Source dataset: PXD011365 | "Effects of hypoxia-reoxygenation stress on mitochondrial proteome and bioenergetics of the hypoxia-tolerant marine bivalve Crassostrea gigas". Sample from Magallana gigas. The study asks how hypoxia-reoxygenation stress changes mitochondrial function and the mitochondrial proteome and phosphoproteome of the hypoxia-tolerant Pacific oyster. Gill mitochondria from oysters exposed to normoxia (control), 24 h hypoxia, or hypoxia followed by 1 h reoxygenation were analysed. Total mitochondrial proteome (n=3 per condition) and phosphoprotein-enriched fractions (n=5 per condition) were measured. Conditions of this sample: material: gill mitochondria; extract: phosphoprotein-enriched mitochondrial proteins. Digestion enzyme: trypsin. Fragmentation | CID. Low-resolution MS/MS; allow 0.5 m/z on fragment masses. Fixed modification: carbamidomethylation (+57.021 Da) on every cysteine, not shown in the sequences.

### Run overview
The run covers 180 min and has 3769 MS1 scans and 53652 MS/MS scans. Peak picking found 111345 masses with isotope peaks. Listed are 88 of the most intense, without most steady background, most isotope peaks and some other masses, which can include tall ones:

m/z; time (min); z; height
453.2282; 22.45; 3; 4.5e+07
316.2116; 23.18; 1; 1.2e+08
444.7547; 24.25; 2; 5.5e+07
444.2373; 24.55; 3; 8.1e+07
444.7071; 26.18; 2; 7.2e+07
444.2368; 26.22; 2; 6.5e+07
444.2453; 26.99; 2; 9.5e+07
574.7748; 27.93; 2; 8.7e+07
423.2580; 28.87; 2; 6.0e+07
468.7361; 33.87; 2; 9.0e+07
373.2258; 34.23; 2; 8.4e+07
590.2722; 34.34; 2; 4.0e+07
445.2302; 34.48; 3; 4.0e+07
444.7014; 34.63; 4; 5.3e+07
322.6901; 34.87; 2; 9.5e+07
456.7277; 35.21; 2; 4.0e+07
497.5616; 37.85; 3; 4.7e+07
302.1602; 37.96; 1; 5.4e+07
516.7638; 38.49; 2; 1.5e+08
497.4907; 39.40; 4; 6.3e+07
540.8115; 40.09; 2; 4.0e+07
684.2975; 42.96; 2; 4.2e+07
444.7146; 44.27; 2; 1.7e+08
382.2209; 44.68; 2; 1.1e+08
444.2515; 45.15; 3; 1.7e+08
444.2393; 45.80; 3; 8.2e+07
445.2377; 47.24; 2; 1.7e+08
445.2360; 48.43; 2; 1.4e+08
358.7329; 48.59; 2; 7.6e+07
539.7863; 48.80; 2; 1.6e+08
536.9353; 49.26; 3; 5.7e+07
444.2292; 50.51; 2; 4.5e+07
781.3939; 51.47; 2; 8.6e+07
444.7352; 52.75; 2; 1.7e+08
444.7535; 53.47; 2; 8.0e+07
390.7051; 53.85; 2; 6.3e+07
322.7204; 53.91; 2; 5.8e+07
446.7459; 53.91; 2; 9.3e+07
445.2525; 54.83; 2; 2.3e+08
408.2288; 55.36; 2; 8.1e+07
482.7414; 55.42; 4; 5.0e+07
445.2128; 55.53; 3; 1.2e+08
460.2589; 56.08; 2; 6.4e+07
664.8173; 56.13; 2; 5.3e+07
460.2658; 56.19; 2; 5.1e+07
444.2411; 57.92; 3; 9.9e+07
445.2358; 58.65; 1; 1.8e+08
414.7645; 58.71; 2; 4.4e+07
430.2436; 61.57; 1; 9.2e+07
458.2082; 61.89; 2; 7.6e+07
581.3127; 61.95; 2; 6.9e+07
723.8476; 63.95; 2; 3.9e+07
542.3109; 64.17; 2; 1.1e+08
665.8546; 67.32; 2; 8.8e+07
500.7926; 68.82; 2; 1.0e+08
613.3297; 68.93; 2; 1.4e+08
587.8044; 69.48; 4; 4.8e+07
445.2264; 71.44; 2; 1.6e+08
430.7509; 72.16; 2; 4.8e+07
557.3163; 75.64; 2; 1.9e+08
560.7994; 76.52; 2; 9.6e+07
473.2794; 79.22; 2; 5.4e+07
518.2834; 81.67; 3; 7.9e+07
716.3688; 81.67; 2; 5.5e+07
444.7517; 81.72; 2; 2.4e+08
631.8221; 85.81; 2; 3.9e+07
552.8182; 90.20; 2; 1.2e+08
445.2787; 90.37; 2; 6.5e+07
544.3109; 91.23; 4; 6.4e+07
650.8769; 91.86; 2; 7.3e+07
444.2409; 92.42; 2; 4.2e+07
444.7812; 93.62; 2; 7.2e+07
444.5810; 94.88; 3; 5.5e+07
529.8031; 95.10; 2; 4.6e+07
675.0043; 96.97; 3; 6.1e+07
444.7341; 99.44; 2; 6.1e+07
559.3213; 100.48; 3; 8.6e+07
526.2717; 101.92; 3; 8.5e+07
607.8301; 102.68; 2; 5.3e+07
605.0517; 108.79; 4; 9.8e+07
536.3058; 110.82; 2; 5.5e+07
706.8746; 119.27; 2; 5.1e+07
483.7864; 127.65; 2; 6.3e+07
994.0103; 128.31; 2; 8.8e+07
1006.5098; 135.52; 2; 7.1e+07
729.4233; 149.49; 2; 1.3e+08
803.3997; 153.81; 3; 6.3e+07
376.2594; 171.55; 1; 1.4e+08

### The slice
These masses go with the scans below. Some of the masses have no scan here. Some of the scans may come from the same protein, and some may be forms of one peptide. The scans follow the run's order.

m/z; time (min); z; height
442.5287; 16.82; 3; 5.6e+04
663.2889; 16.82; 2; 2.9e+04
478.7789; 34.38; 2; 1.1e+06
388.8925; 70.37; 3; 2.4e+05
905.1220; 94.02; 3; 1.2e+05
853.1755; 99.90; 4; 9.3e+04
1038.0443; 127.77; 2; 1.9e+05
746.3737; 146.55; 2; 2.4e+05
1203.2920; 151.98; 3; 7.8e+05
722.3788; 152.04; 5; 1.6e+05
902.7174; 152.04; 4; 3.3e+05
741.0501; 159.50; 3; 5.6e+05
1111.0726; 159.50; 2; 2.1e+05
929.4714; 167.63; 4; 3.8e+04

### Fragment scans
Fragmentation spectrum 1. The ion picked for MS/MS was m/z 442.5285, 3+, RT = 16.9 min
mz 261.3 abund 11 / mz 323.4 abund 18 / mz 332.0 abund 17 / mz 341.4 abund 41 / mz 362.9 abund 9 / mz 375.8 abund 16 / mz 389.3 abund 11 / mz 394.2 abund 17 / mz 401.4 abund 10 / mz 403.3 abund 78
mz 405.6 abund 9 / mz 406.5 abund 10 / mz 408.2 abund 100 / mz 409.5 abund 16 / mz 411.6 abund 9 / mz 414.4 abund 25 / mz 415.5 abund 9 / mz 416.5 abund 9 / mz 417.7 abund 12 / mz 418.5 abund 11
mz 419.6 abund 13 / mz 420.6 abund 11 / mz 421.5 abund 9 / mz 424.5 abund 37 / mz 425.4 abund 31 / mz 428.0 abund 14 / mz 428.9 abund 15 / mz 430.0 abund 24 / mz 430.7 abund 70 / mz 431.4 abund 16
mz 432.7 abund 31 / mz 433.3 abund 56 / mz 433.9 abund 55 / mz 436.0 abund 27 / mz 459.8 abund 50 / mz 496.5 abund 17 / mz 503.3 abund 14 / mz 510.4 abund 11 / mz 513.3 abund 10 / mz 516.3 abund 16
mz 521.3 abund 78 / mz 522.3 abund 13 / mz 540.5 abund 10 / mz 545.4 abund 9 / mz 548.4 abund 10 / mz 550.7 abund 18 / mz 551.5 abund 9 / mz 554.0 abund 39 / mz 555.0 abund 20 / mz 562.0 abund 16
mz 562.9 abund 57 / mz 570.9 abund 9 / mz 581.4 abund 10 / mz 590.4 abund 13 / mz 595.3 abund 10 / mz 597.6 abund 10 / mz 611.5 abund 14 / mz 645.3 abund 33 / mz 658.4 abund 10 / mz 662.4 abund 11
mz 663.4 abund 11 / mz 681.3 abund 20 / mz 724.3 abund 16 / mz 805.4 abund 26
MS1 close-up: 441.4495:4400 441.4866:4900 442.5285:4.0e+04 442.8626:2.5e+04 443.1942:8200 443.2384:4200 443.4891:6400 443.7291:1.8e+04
Assigned peaks:
323.4 → b5(2+)
341.4 → y5(2+)
403.3 → b6(2+)
408.2 → y3
459.8 → b7(2+)
503.3 → y4-18
510.4 → b8(2+)
516.3 → b4
521.3 → y4
522.3 → y4 13C
590.4 → b9(2+) or y9-18(2+)
645.3 → b5
681.3 → y5
805.4 → b6
Candidate: KEEEECLTCK (confidence 99%)
Protein: Uncharacterized protein (A0A8W8I7E6, Magallana gigas)

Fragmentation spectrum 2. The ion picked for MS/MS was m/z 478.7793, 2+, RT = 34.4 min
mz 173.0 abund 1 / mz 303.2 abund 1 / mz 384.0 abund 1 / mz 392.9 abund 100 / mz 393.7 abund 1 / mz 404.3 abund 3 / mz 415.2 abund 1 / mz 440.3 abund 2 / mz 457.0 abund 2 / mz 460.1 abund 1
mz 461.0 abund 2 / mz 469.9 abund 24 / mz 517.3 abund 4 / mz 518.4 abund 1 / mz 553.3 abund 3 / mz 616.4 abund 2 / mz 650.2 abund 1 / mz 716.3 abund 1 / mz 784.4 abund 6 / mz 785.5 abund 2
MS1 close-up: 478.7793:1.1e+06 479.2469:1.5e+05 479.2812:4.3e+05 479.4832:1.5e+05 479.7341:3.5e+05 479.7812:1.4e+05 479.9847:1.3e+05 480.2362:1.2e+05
Assigned peaks:
392.9 → y7(2+)
404.3 → y3
440.3 → b5
469.9 → precursor-18(2+)
517.3 → y4
518.4 → y4 13C
553.3 → b6
784.4 → y7
785.5 → y7 13C
Candidate: ATPAVLTQR (confidence 99%)
Protein: Uncharacterized protein (A0A8W8I7E6, Magallana gigas)

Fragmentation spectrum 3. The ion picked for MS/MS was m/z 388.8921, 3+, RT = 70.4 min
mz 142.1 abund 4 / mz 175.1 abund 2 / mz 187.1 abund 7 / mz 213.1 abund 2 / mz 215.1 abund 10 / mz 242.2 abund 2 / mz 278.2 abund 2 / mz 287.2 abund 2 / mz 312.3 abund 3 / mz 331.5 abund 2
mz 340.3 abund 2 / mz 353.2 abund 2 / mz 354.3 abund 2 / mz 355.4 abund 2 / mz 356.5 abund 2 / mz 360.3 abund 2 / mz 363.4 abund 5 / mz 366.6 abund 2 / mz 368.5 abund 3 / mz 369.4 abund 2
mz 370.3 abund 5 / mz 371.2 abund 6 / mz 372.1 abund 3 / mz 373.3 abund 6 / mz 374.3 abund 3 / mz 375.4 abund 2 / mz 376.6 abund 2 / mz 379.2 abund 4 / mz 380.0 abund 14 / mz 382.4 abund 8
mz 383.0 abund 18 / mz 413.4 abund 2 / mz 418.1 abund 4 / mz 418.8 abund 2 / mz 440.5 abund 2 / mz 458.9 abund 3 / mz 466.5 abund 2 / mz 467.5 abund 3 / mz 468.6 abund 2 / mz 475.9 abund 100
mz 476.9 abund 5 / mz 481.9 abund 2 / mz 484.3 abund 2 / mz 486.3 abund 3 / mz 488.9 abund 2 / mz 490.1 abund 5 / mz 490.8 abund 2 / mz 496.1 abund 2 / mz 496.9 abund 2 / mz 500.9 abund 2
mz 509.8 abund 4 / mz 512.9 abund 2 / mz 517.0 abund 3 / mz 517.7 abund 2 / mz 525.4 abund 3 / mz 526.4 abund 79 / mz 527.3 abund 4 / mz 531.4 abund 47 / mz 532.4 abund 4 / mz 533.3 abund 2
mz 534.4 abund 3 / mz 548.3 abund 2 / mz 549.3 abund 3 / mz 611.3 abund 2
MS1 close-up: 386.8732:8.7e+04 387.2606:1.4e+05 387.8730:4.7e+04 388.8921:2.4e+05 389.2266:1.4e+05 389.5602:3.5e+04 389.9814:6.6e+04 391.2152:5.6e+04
Assigned peaks:
215.1 → b2
373.3 → y3
383.0 → precursor-18(3+)
475.9 → y8(2+)
486.3 → y4
526.4 → y9(2+)
Candidate: LTDVLHLPEK (confidence 99%)
Protein: Multiple inositol polyphosphate phosphatase 1 (A0A8W8MSQ0, Magallana gigas)

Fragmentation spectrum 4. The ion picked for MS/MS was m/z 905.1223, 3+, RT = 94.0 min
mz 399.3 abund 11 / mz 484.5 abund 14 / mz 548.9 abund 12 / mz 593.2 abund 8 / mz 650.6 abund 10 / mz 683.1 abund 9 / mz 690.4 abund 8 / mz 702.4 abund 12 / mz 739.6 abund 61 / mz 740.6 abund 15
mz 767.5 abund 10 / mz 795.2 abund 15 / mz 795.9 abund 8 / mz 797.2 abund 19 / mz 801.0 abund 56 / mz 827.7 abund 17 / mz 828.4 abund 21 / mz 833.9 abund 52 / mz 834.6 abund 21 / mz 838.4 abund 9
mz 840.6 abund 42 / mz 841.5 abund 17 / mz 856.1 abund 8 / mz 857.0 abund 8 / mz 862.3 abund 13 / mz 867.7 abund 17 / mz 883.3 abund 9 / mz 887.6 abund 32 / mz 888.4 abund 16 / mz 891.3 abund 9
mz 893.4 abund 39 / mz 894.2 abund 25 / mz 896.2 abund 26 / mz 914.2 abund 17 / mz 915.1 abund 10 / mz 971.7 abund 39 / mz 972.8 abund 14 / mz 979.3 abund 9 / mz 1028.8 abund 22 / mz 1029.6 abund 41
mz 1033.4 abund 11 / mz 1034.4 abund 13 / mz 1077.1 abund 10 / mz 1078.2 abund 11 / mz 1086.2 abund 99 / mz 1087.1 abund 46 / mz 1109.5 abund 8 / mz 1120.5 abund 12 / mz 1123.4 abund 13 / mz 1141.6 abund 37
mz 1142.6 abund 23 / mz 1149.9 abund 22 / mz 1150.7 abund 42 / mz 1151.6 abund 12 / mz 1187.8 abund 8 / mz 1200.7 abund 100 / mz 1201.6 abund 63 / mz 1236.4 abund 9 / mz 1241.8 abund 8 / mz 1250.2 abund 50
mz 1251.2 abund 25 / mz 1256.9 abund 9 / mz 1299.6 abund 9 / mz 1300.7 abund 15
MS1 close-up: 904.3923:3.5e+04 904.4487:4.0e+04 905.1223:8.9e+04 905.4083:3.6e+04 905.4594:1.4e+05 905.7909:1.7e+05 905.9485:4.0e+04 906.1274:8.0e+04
Assigned peaks:
399.3 → y6(2+)
739.6 → y14(2+)
797.2 → y6
833.9 → y23(3+)
840.6 → y16(2+)
896.2 → y7
914.2 → y17(2+)
971.7 → y18(2+)
1028.8 → y19(2+)
1034.4 → b9
1086.2 → y20(2+)
1149.9 → y21(2+)
1200.7 → y22(2+)
1236.4 → b11
1250.2 → y23(2+)
1300.7 → y24(2+)
Candidate: ITVTQNDDFSDGGPGLEAVQIRPQR (confidence 99%)
Protein: Integrin beta (A0A8W8K5D0, Magallana gigas)

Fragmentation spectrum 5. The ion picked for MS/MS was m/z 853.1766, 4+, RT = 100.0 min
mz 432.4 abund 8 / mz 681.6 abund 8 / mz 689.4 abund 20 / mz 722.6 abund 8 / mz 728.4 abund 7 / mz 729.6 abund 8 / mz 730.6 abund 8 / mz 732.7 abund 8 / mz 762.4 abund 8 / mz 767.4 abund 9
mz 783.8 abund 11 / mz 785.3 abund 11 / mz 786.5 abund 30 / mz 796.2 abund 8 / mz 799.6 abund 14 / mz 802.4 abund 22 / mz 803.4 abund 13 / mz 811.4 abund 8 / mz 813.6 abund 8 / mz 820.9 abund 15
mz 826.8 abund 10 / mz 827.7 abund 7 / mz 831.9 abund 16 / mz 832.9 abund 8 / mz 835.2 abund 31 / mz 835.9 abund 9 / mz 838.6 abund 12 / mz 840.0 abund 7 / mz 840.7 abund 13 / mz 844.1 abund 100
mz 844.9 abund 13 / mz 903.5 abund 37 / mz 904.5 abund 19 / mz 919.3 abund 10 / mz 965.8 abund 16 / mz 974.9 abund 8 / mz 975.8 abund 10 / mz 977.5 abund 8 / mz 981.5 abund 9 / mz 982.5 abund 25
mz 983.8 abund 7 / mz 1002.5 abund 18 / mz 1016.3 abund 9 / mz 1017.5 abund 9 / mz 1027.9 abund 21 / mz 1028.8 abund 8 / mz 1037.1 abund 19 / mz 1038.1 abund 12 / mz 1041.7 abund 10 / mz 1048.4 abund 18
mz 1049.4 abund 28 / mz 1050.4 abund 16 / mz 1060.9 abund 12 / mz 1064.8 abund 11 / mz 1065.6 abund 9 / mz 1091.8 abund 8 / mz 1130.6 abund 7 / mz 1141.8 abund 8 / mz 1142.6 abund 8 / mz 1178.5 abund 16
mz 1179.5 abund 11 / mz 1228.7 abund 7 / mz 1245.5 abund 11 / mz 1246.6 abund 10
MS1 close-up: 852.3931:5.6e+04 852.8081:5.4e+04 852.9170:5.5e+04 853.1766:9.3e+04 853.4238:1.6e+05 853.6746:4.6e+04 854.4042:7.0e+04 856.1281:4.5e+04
Assigned peaks: nothing assigned
Candidate: unassigned

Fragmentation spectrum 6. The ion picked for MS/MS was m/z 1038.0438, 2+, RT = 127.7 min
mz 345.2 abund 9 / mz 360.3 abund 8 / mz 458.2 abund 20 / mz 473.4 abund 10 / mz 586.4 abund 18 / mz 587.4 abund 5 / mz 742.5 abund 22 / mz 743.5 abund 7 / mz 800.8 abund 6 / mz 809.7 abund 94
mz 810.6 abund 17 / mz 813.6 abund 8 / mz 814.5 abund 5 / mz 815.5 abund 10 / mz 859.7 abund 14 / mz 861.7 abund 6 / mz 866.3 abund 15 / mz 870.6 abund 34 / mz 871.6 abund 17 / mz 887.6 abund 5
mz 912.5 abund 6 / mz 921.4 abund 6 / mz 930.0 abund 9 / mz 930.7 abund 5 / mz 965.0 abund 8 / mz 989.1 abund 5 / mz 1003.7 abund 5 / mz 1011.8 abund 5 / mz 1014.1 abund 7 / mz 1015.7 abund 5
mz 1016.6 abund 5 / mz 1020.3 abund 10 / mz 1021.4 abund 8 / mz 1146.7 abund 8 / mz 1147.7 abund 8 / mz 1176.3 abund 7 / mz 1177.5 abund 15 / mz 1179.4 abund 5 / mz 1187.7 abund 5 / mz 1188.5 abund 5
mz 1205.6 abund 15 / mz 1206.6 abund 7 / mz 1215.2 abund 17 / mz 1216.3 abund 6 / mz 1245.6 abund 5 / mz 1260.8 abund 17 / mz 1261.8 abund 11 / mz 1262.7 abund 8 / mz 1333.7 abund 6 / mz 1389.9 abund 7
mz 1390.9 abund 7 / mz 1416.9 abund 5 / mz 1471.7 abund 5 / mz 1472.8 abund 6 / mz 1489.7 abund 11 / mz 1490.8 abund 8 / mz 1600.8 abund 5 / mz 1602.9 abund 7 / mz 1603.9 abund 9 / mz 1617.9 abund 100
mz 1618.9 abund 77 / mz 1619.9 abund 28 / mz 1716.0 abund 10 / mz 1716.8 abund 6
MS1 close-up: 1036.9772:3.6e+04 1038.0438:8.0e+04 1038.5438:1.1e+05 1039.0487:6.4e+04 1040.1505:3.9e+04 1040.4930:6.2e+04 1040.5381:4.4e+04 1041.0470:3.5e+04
Assigned peaks:
345.2 → b3
360.3 → y3
458.2 → b4
473.4 → y4
586.4 → y5
587.4 → y5 13C
742.5 → y7
743.5 → y7 13C
809.7 → y15(2+)
813.6 → y8
814.5 → y8 13C
815.5 → b7
866.3 → y16(2+)
870.6 → y9
871.6 → y9 13C
912.5 → b8-17
930.0 → y17(2+)
1015.7 → y10-18
1146.7 → y11
1187.7 → b10-18
1188.5 → b10-17
1205.6 → b10
1206.6 → b10 13C
1245.6 → b11-17
1260.8 → y12
1261.8 → y12 13C
1333.7 → b12
1389.9 → y13
1390.9 → y13 13C
1471.7 → b14-18
1472.8 → b14-17
1489.7 → b14
1490.8 → b14 13C
1600.8 → y15-17
1602.9 → b15
1617.9 → y15
1618.9 → y15 13C
1716.0 → b16
1716.8 → b16 13C
Candidate: TDQIPMENLYGAGVIINVK (confidence 99%)
Protein: Kynurenine formamidase (A0A8W8MSI9, Magallana gigas)

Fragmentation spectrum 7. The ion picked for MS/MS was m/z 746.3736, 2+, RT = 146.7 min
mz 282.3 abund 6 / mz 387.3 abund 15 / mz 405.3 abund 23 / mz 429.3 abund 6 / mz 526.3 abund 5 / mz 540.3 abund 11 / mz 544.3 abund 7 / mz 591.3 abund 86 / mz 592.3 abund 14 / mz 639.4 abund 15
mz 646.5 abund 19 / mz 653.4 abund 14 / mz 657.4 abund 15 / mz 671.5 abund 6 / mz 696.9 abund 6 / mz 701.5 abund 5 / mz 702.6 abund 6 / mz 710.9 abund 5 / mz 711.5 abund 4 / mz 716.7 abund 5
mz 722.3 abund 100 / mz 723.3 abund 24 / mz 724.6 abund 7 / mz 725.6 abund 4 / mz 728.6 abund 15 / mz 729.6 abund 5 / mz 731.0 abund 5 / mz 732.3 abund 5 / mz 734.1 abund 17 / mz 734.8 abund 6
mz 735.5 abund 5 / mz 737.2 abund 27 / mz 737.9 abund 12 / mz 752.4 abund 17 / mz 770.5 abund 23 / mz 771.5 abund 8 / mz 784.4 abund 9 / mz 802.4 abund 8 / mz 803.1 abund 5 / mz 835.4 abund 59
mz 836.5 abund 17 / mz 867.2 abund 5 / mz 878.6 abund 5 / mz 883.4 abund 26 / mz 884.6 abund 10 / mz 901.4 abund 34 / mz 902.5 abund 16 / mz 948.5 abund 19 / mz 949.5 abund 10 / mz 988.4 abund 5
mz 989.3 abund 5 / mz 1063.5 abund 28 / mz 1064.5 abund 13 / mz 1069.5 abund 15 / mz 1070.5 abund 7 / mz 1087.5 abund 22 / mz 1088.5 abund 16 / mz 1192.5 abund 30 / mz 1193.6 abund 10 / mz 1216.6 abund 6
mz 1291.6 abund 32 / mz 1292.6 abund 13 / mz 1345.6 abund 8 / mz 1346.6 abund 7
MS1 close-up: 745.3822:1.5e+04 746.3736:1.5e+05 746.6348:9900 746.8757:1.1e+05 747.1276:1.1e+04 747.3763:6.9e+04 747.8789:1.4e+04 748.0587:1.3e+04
Assigned peaks: nothing assigned
Candidate: none found

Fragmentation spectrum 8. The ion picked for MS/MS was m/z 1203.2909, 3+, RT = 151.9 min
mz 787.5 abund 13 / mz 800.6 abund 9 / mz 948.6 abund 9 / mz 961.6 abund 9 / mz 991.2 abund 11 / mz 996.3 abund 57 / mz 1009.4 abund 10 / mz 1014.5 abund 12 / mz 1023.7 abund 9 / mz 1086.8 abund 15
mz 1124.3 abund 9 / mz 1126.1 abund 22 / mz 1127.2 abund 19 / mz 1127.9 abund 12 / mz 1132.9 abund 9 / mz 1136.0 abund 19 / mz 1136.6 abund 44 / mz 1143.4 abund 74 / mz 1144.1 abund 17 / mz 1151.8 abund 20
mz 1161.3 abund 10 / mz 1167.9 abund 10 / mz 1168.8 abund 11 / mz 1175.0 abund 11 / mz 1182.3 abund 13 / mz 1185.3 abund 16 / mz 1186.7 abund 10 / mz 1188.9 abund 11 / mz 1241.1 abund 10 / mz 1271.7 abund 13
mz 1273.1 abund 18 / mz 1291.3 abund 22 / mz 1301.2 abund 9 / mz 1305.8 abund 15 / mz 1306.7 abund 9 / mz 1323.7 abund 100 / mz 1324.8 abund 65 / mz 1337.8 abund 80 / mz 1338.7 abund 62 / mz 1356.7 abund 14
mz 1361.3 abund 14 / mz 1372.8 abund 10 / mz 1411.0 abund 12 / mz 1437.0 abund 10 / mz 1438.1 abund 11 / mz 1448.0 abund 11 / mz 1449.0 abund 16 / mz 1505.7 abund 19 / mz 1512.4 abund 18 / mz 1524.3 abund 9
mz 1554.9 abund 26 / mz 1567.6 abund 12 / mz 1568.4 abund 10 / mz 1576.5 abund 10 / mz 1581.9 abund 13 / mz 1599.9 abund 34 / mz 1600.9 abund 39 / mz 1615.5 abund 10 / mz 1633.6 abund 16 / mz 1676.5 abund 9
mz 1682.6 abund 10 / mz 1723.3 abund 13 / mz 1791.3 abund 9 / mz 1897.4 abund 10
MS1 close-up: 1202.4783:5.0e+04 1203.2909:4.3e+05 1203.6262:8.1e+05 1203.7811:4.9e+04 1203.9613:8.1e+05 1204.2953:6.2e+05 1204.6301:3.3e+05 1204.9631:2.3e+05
Assigned peaks:
787.5 → y9
800.6 → y16(2+)
948.6 → b19(2+)
996.3 → b20-18(2+)
1009.4 → b10
1014.5 → y11
1086.8 → b21(2+)
1136.0 → y23(2+)
1143.4 → b22(2+)
1241.1 → b24(2+)
1305.8 → y14-18
1306.7 → y14-18 13C
1323.7 → y14
1324.8 → y14 13C
1337.8 → b13
1338.7 → b13 13C
1356.7 → y27(2+)
1576.5 → b31(2+)
1581.9 → y16-18
1599.9 → y16
1600.9 → y16 13C
1633.6 → b33(2+)
Candidate: VVGIENVANLDNVPESGSTIYIPVLNIADGSGGPAR (confidence 90%)
Protein: Kynurenine formamidase (A0A8W8MSI9, Magallana gigas)

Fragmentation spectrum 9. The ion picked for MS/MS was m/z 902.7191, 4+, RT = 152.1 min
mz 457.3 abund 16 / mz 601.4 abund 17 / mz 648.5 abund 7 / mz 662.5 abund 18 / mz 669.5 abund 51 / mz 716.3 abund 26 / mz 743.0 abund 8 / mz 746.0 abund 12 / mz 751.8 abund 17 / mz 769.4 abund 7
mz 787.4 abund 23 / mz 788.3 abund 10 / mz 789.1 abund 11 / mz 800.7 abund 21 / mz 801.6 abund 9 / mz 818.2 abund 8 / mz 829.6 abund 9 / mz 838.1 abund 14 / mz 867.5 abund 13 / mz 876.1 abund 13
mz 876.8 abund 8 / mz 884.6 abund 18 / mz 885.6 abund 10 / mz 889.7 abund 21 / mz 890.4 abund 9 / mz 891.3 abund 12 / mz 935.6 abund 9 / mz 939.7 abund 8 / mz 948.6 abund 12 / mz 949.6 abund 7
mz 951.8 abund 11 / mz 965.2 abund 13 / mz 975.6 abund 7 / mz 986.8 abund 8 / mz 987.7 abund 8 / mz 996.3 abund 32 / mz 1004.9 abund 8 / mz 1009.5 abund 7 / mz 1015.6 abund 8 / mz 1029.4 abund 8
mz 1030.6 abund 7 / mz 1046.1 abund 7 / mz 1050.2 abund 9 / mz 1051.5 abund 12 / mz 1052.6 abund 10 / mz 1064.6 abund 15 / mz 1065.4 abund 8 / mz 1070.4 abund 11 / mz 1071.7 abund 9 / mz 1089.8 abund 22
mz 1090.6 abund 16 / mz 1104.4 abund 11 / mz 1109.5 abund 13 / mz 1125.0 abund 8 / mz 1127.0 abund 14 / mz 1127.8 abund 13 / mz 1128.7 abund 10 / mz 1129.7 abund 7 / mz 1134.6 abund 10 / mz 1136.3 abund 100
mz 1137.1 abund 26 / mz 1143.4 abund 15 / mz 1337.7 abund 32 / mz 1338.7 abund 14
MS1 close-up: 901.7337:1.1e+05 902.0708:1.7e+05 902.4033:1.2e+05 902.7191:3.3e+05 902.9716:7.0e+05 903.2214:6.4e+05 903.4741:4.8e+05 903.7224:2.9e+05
Same neutral mass as scan 8, in a different charge state and at about the same time. Shared peaks include scan 8's b10, b13, b19(2+), b22(2+), y9, y16(2+) and y23(2+).
Assigned peaks:
457.3 → y5
601.4 → y7
662.5 → y14(2+)
669.5 → b13(2+)
716.3 → y8
769.4 → y9-18
787.4 → y9
788.3 → y9 13C
800.7 → y16(2+)
939.7 → b19-18(2+)
948.6 → b19(2+)
996.3 → b20-18(2+)
1009.5 → b10
1109.5 → y12-18
1136.3 → y23(2+)
1143.4 → b22(2+)
1337.7 → b13
1338.7 → b13 13C
Candidate: VVGIENVANLDNVPESGSTIYIPVLNIADGSGGPAR (confidence 90%)
Protein: Kynurenine formamidase (A0A8W8MSI9, Magallana gigas)

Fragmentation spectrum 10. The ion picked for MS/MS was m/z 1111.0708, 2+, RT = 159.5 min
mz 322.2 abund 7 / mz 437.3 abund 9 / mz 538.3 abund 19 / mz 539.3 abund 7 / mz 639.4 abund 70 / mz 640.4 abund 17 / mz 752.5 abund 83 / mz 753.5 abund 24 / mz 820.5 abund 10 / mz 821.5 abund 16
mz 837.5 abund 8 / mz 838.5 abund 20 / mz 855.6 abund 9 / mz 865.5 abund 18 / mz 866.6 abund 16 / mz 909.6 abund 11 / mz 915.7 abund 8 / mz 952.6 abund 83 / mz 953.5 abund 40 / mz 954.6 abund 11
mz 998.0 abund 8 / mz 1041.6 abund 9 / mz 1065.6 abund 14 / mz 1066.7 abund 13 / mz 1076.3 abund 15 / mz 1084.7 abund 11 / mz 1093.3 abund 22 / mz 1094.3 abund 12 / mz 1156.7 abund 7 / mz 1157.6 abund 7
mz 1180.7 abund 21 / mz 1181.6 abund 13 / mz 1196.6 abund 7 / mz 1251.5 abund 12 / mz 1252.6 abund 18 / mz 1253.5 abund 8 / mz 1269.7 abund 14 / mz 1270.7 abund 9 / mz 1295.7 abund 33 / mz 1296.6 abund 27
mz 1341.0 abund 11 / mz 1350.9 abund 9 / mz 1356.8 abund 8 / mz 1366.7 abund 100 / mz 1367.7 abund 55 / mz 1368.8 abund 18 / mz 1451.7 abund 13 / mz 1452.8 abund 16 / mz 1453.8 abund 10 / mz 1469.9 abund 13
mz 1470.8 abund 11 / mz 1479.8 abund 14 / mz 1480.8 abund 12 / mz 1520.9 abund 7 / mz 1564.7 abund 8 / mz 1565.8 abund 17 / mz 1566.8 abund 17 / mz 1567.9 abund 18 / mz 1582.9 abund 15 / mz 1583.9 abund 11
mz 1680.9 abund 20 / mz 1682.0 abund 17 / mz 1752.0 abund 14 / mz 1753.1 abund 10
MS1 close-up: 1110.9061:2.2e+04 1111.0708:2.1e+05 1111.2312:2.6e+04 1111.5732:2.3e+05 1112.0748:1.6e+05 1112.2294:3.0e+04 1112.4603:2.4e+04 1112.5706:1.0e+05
Assigned peaks:
322.2 → y2
437.3 → y3
538.3 → y4
539.3 → y4 13C
639.4 → y5
640.4 → y5 13C
752.5 → y6
753.5 → y6 13C
837.5 → b8-18
838.5 → b8-17
855.6 → b8
865.5 → y7
909.6 → b9-17
952.6 → y8
953.5 → y8 13C
1041.6 → b10
1065.6 → y9
1156.7 → b11
1180.7 → y10
1181.6 → y10 13C
1269.7 → b12
1270.7 → b12 13C
1295.7 → y11
1296.6 → y11 13C
1356.8 → b13
1366.7 → y12
1367.7 → y12 13C
1451.7 → b14-18
1452.8 → b14-17
1453.8 → b14-17 13C
1469.9 → b14
1470.8 → b14 13C
1479.8 → y13
1480.8 → y13 13C
1565.8 → b15-17
1566.8 → y14
1567.9 → y14 13C
1582.9 → b15
1583.9 → b15 13C
1680.9 → y15
1682.0 → y15 13C
1752.0 → y16
1753.1 → y16 13C
Candidate: LNELANSIADDISLLTTDFR (confidence 99%)
Protein: Integrin beta (A0A8W8K5D0, Magallana gigas)

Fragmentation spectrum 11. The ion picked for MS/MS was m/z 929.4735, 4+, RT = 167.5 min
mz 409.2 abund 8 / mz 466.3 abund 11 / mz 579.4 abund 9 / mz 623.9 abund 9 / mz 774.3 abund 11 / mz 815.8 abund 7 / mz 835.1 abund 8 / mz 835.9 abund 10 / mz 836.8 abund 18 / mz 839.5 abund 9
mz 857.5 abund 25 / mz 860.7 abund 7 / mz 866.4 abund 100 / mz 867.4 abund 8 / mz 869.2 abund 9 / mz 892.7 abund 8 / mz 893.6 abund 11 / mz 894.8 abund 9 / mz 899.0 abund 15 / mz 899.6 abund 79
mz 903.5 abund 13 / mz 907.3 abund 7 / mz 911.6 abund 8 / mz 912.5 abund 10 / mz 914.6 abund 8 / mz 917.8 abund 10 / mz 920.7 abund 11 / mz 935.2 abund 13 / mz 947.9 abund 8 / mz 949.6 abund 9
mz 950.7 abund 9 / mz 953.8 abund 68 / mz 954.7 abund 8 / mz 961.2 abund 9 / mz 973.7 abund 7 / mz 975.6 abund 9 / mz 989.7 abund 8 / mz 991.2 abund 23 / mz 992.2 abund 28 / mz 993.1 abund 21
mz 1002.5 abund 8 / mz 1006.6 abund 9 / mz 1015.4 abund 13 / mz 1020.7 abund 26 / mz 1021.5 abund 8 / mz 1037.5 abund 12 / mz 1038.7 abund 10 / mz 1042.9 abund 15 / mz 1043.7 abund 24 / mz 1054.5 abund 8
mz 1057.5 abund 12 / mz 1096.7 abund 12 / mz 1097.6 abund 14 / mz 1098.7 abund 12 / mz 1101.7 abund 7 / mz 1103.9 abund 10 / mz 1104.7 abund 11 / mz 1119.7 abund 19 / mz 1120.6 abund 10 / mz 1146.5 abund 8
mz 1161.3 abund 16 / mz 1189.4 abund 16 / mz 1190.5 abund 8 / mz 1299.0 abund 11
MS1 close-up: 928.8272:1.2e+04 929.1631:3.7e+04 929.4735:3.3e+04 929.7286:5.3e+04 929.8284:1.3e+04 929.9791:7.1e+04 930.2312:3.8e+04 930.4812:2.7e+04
Assigned peaks: nothing assigned
Candidate: unknown

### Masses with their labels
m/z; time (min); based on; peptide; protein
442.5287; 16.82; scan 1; KEEEECLTCK; Uncharacterized protein (A0A8W8I7E6)
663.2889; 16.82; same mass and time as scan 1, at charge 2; KEEEECLTCK; Uncharacterized protein (A0A8W8I7E6)
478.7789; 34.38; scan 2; ATPAVLTQR; Uncharacterized protein (A0A8W8I7E6)
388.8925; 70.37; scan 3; LTDVLHLPEK; Multiple inositol polyphosphate phosphatase 1 (A0A8W8MSQ0)
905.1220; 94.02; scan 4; ITVTQNDDFSDGGPGLEAVQIRPQR; Integrin beta (A0A8W8K5D0)
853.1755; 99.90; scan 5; unlabelled; -
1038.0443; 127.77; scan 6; TDQIPMENLYGAGVIINVK; Kynurenine formamidase (A0A8W8MSI9)
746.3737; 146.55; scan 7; unlabelled; -
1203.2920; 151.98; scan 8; VVGIENVANLDNVPESGSTIYIPVLNIADGSGGPAR; Kynurenine formamidase (A0A8W8MSI9)
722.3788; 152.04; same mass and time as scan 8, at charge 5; VVGIENVANLDNVPESGSTIYIPVLNIADGSGGPAR; Kynurenine formamidase (A0A8W8MSI9)
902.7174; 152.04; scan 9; VVGIENVANLDNVPESGSTIYIPVLNIADGSGGPAR; Kynurenine formamidase (A0A8W8MSI9)
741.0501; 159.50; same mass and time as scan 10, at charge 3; LNELANSIADDISLLTTDFR; Integrin beta (A0A8W8K5D0)
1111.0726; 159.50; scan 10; LNELANSIADDISLLTTDFR; Integrin beta (A0A8W8K5D0)
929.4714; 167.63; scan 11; unlabelled; -

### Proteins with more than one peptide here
- Scans 1 and 2: 2 peptides of Uncharacterized protein (A0A8W8I7E6, Magallana gigas). These scans cover residues 49-57 and 68-77 of its 151 residues.
- Scans 4 and 10: 2 peptides of Integrin beta (A0A8W8K5D0, Magallana gigas). These scans cover residues 77-101 and 146-165 of its 779 residues.
- Scans 6, 8 and 9: 2 peptides of Kynurenine formamidase (A0A8W8MSI9, Magallana gigas). These scans cover residues 90-108 and 216-251 of its 288 residues.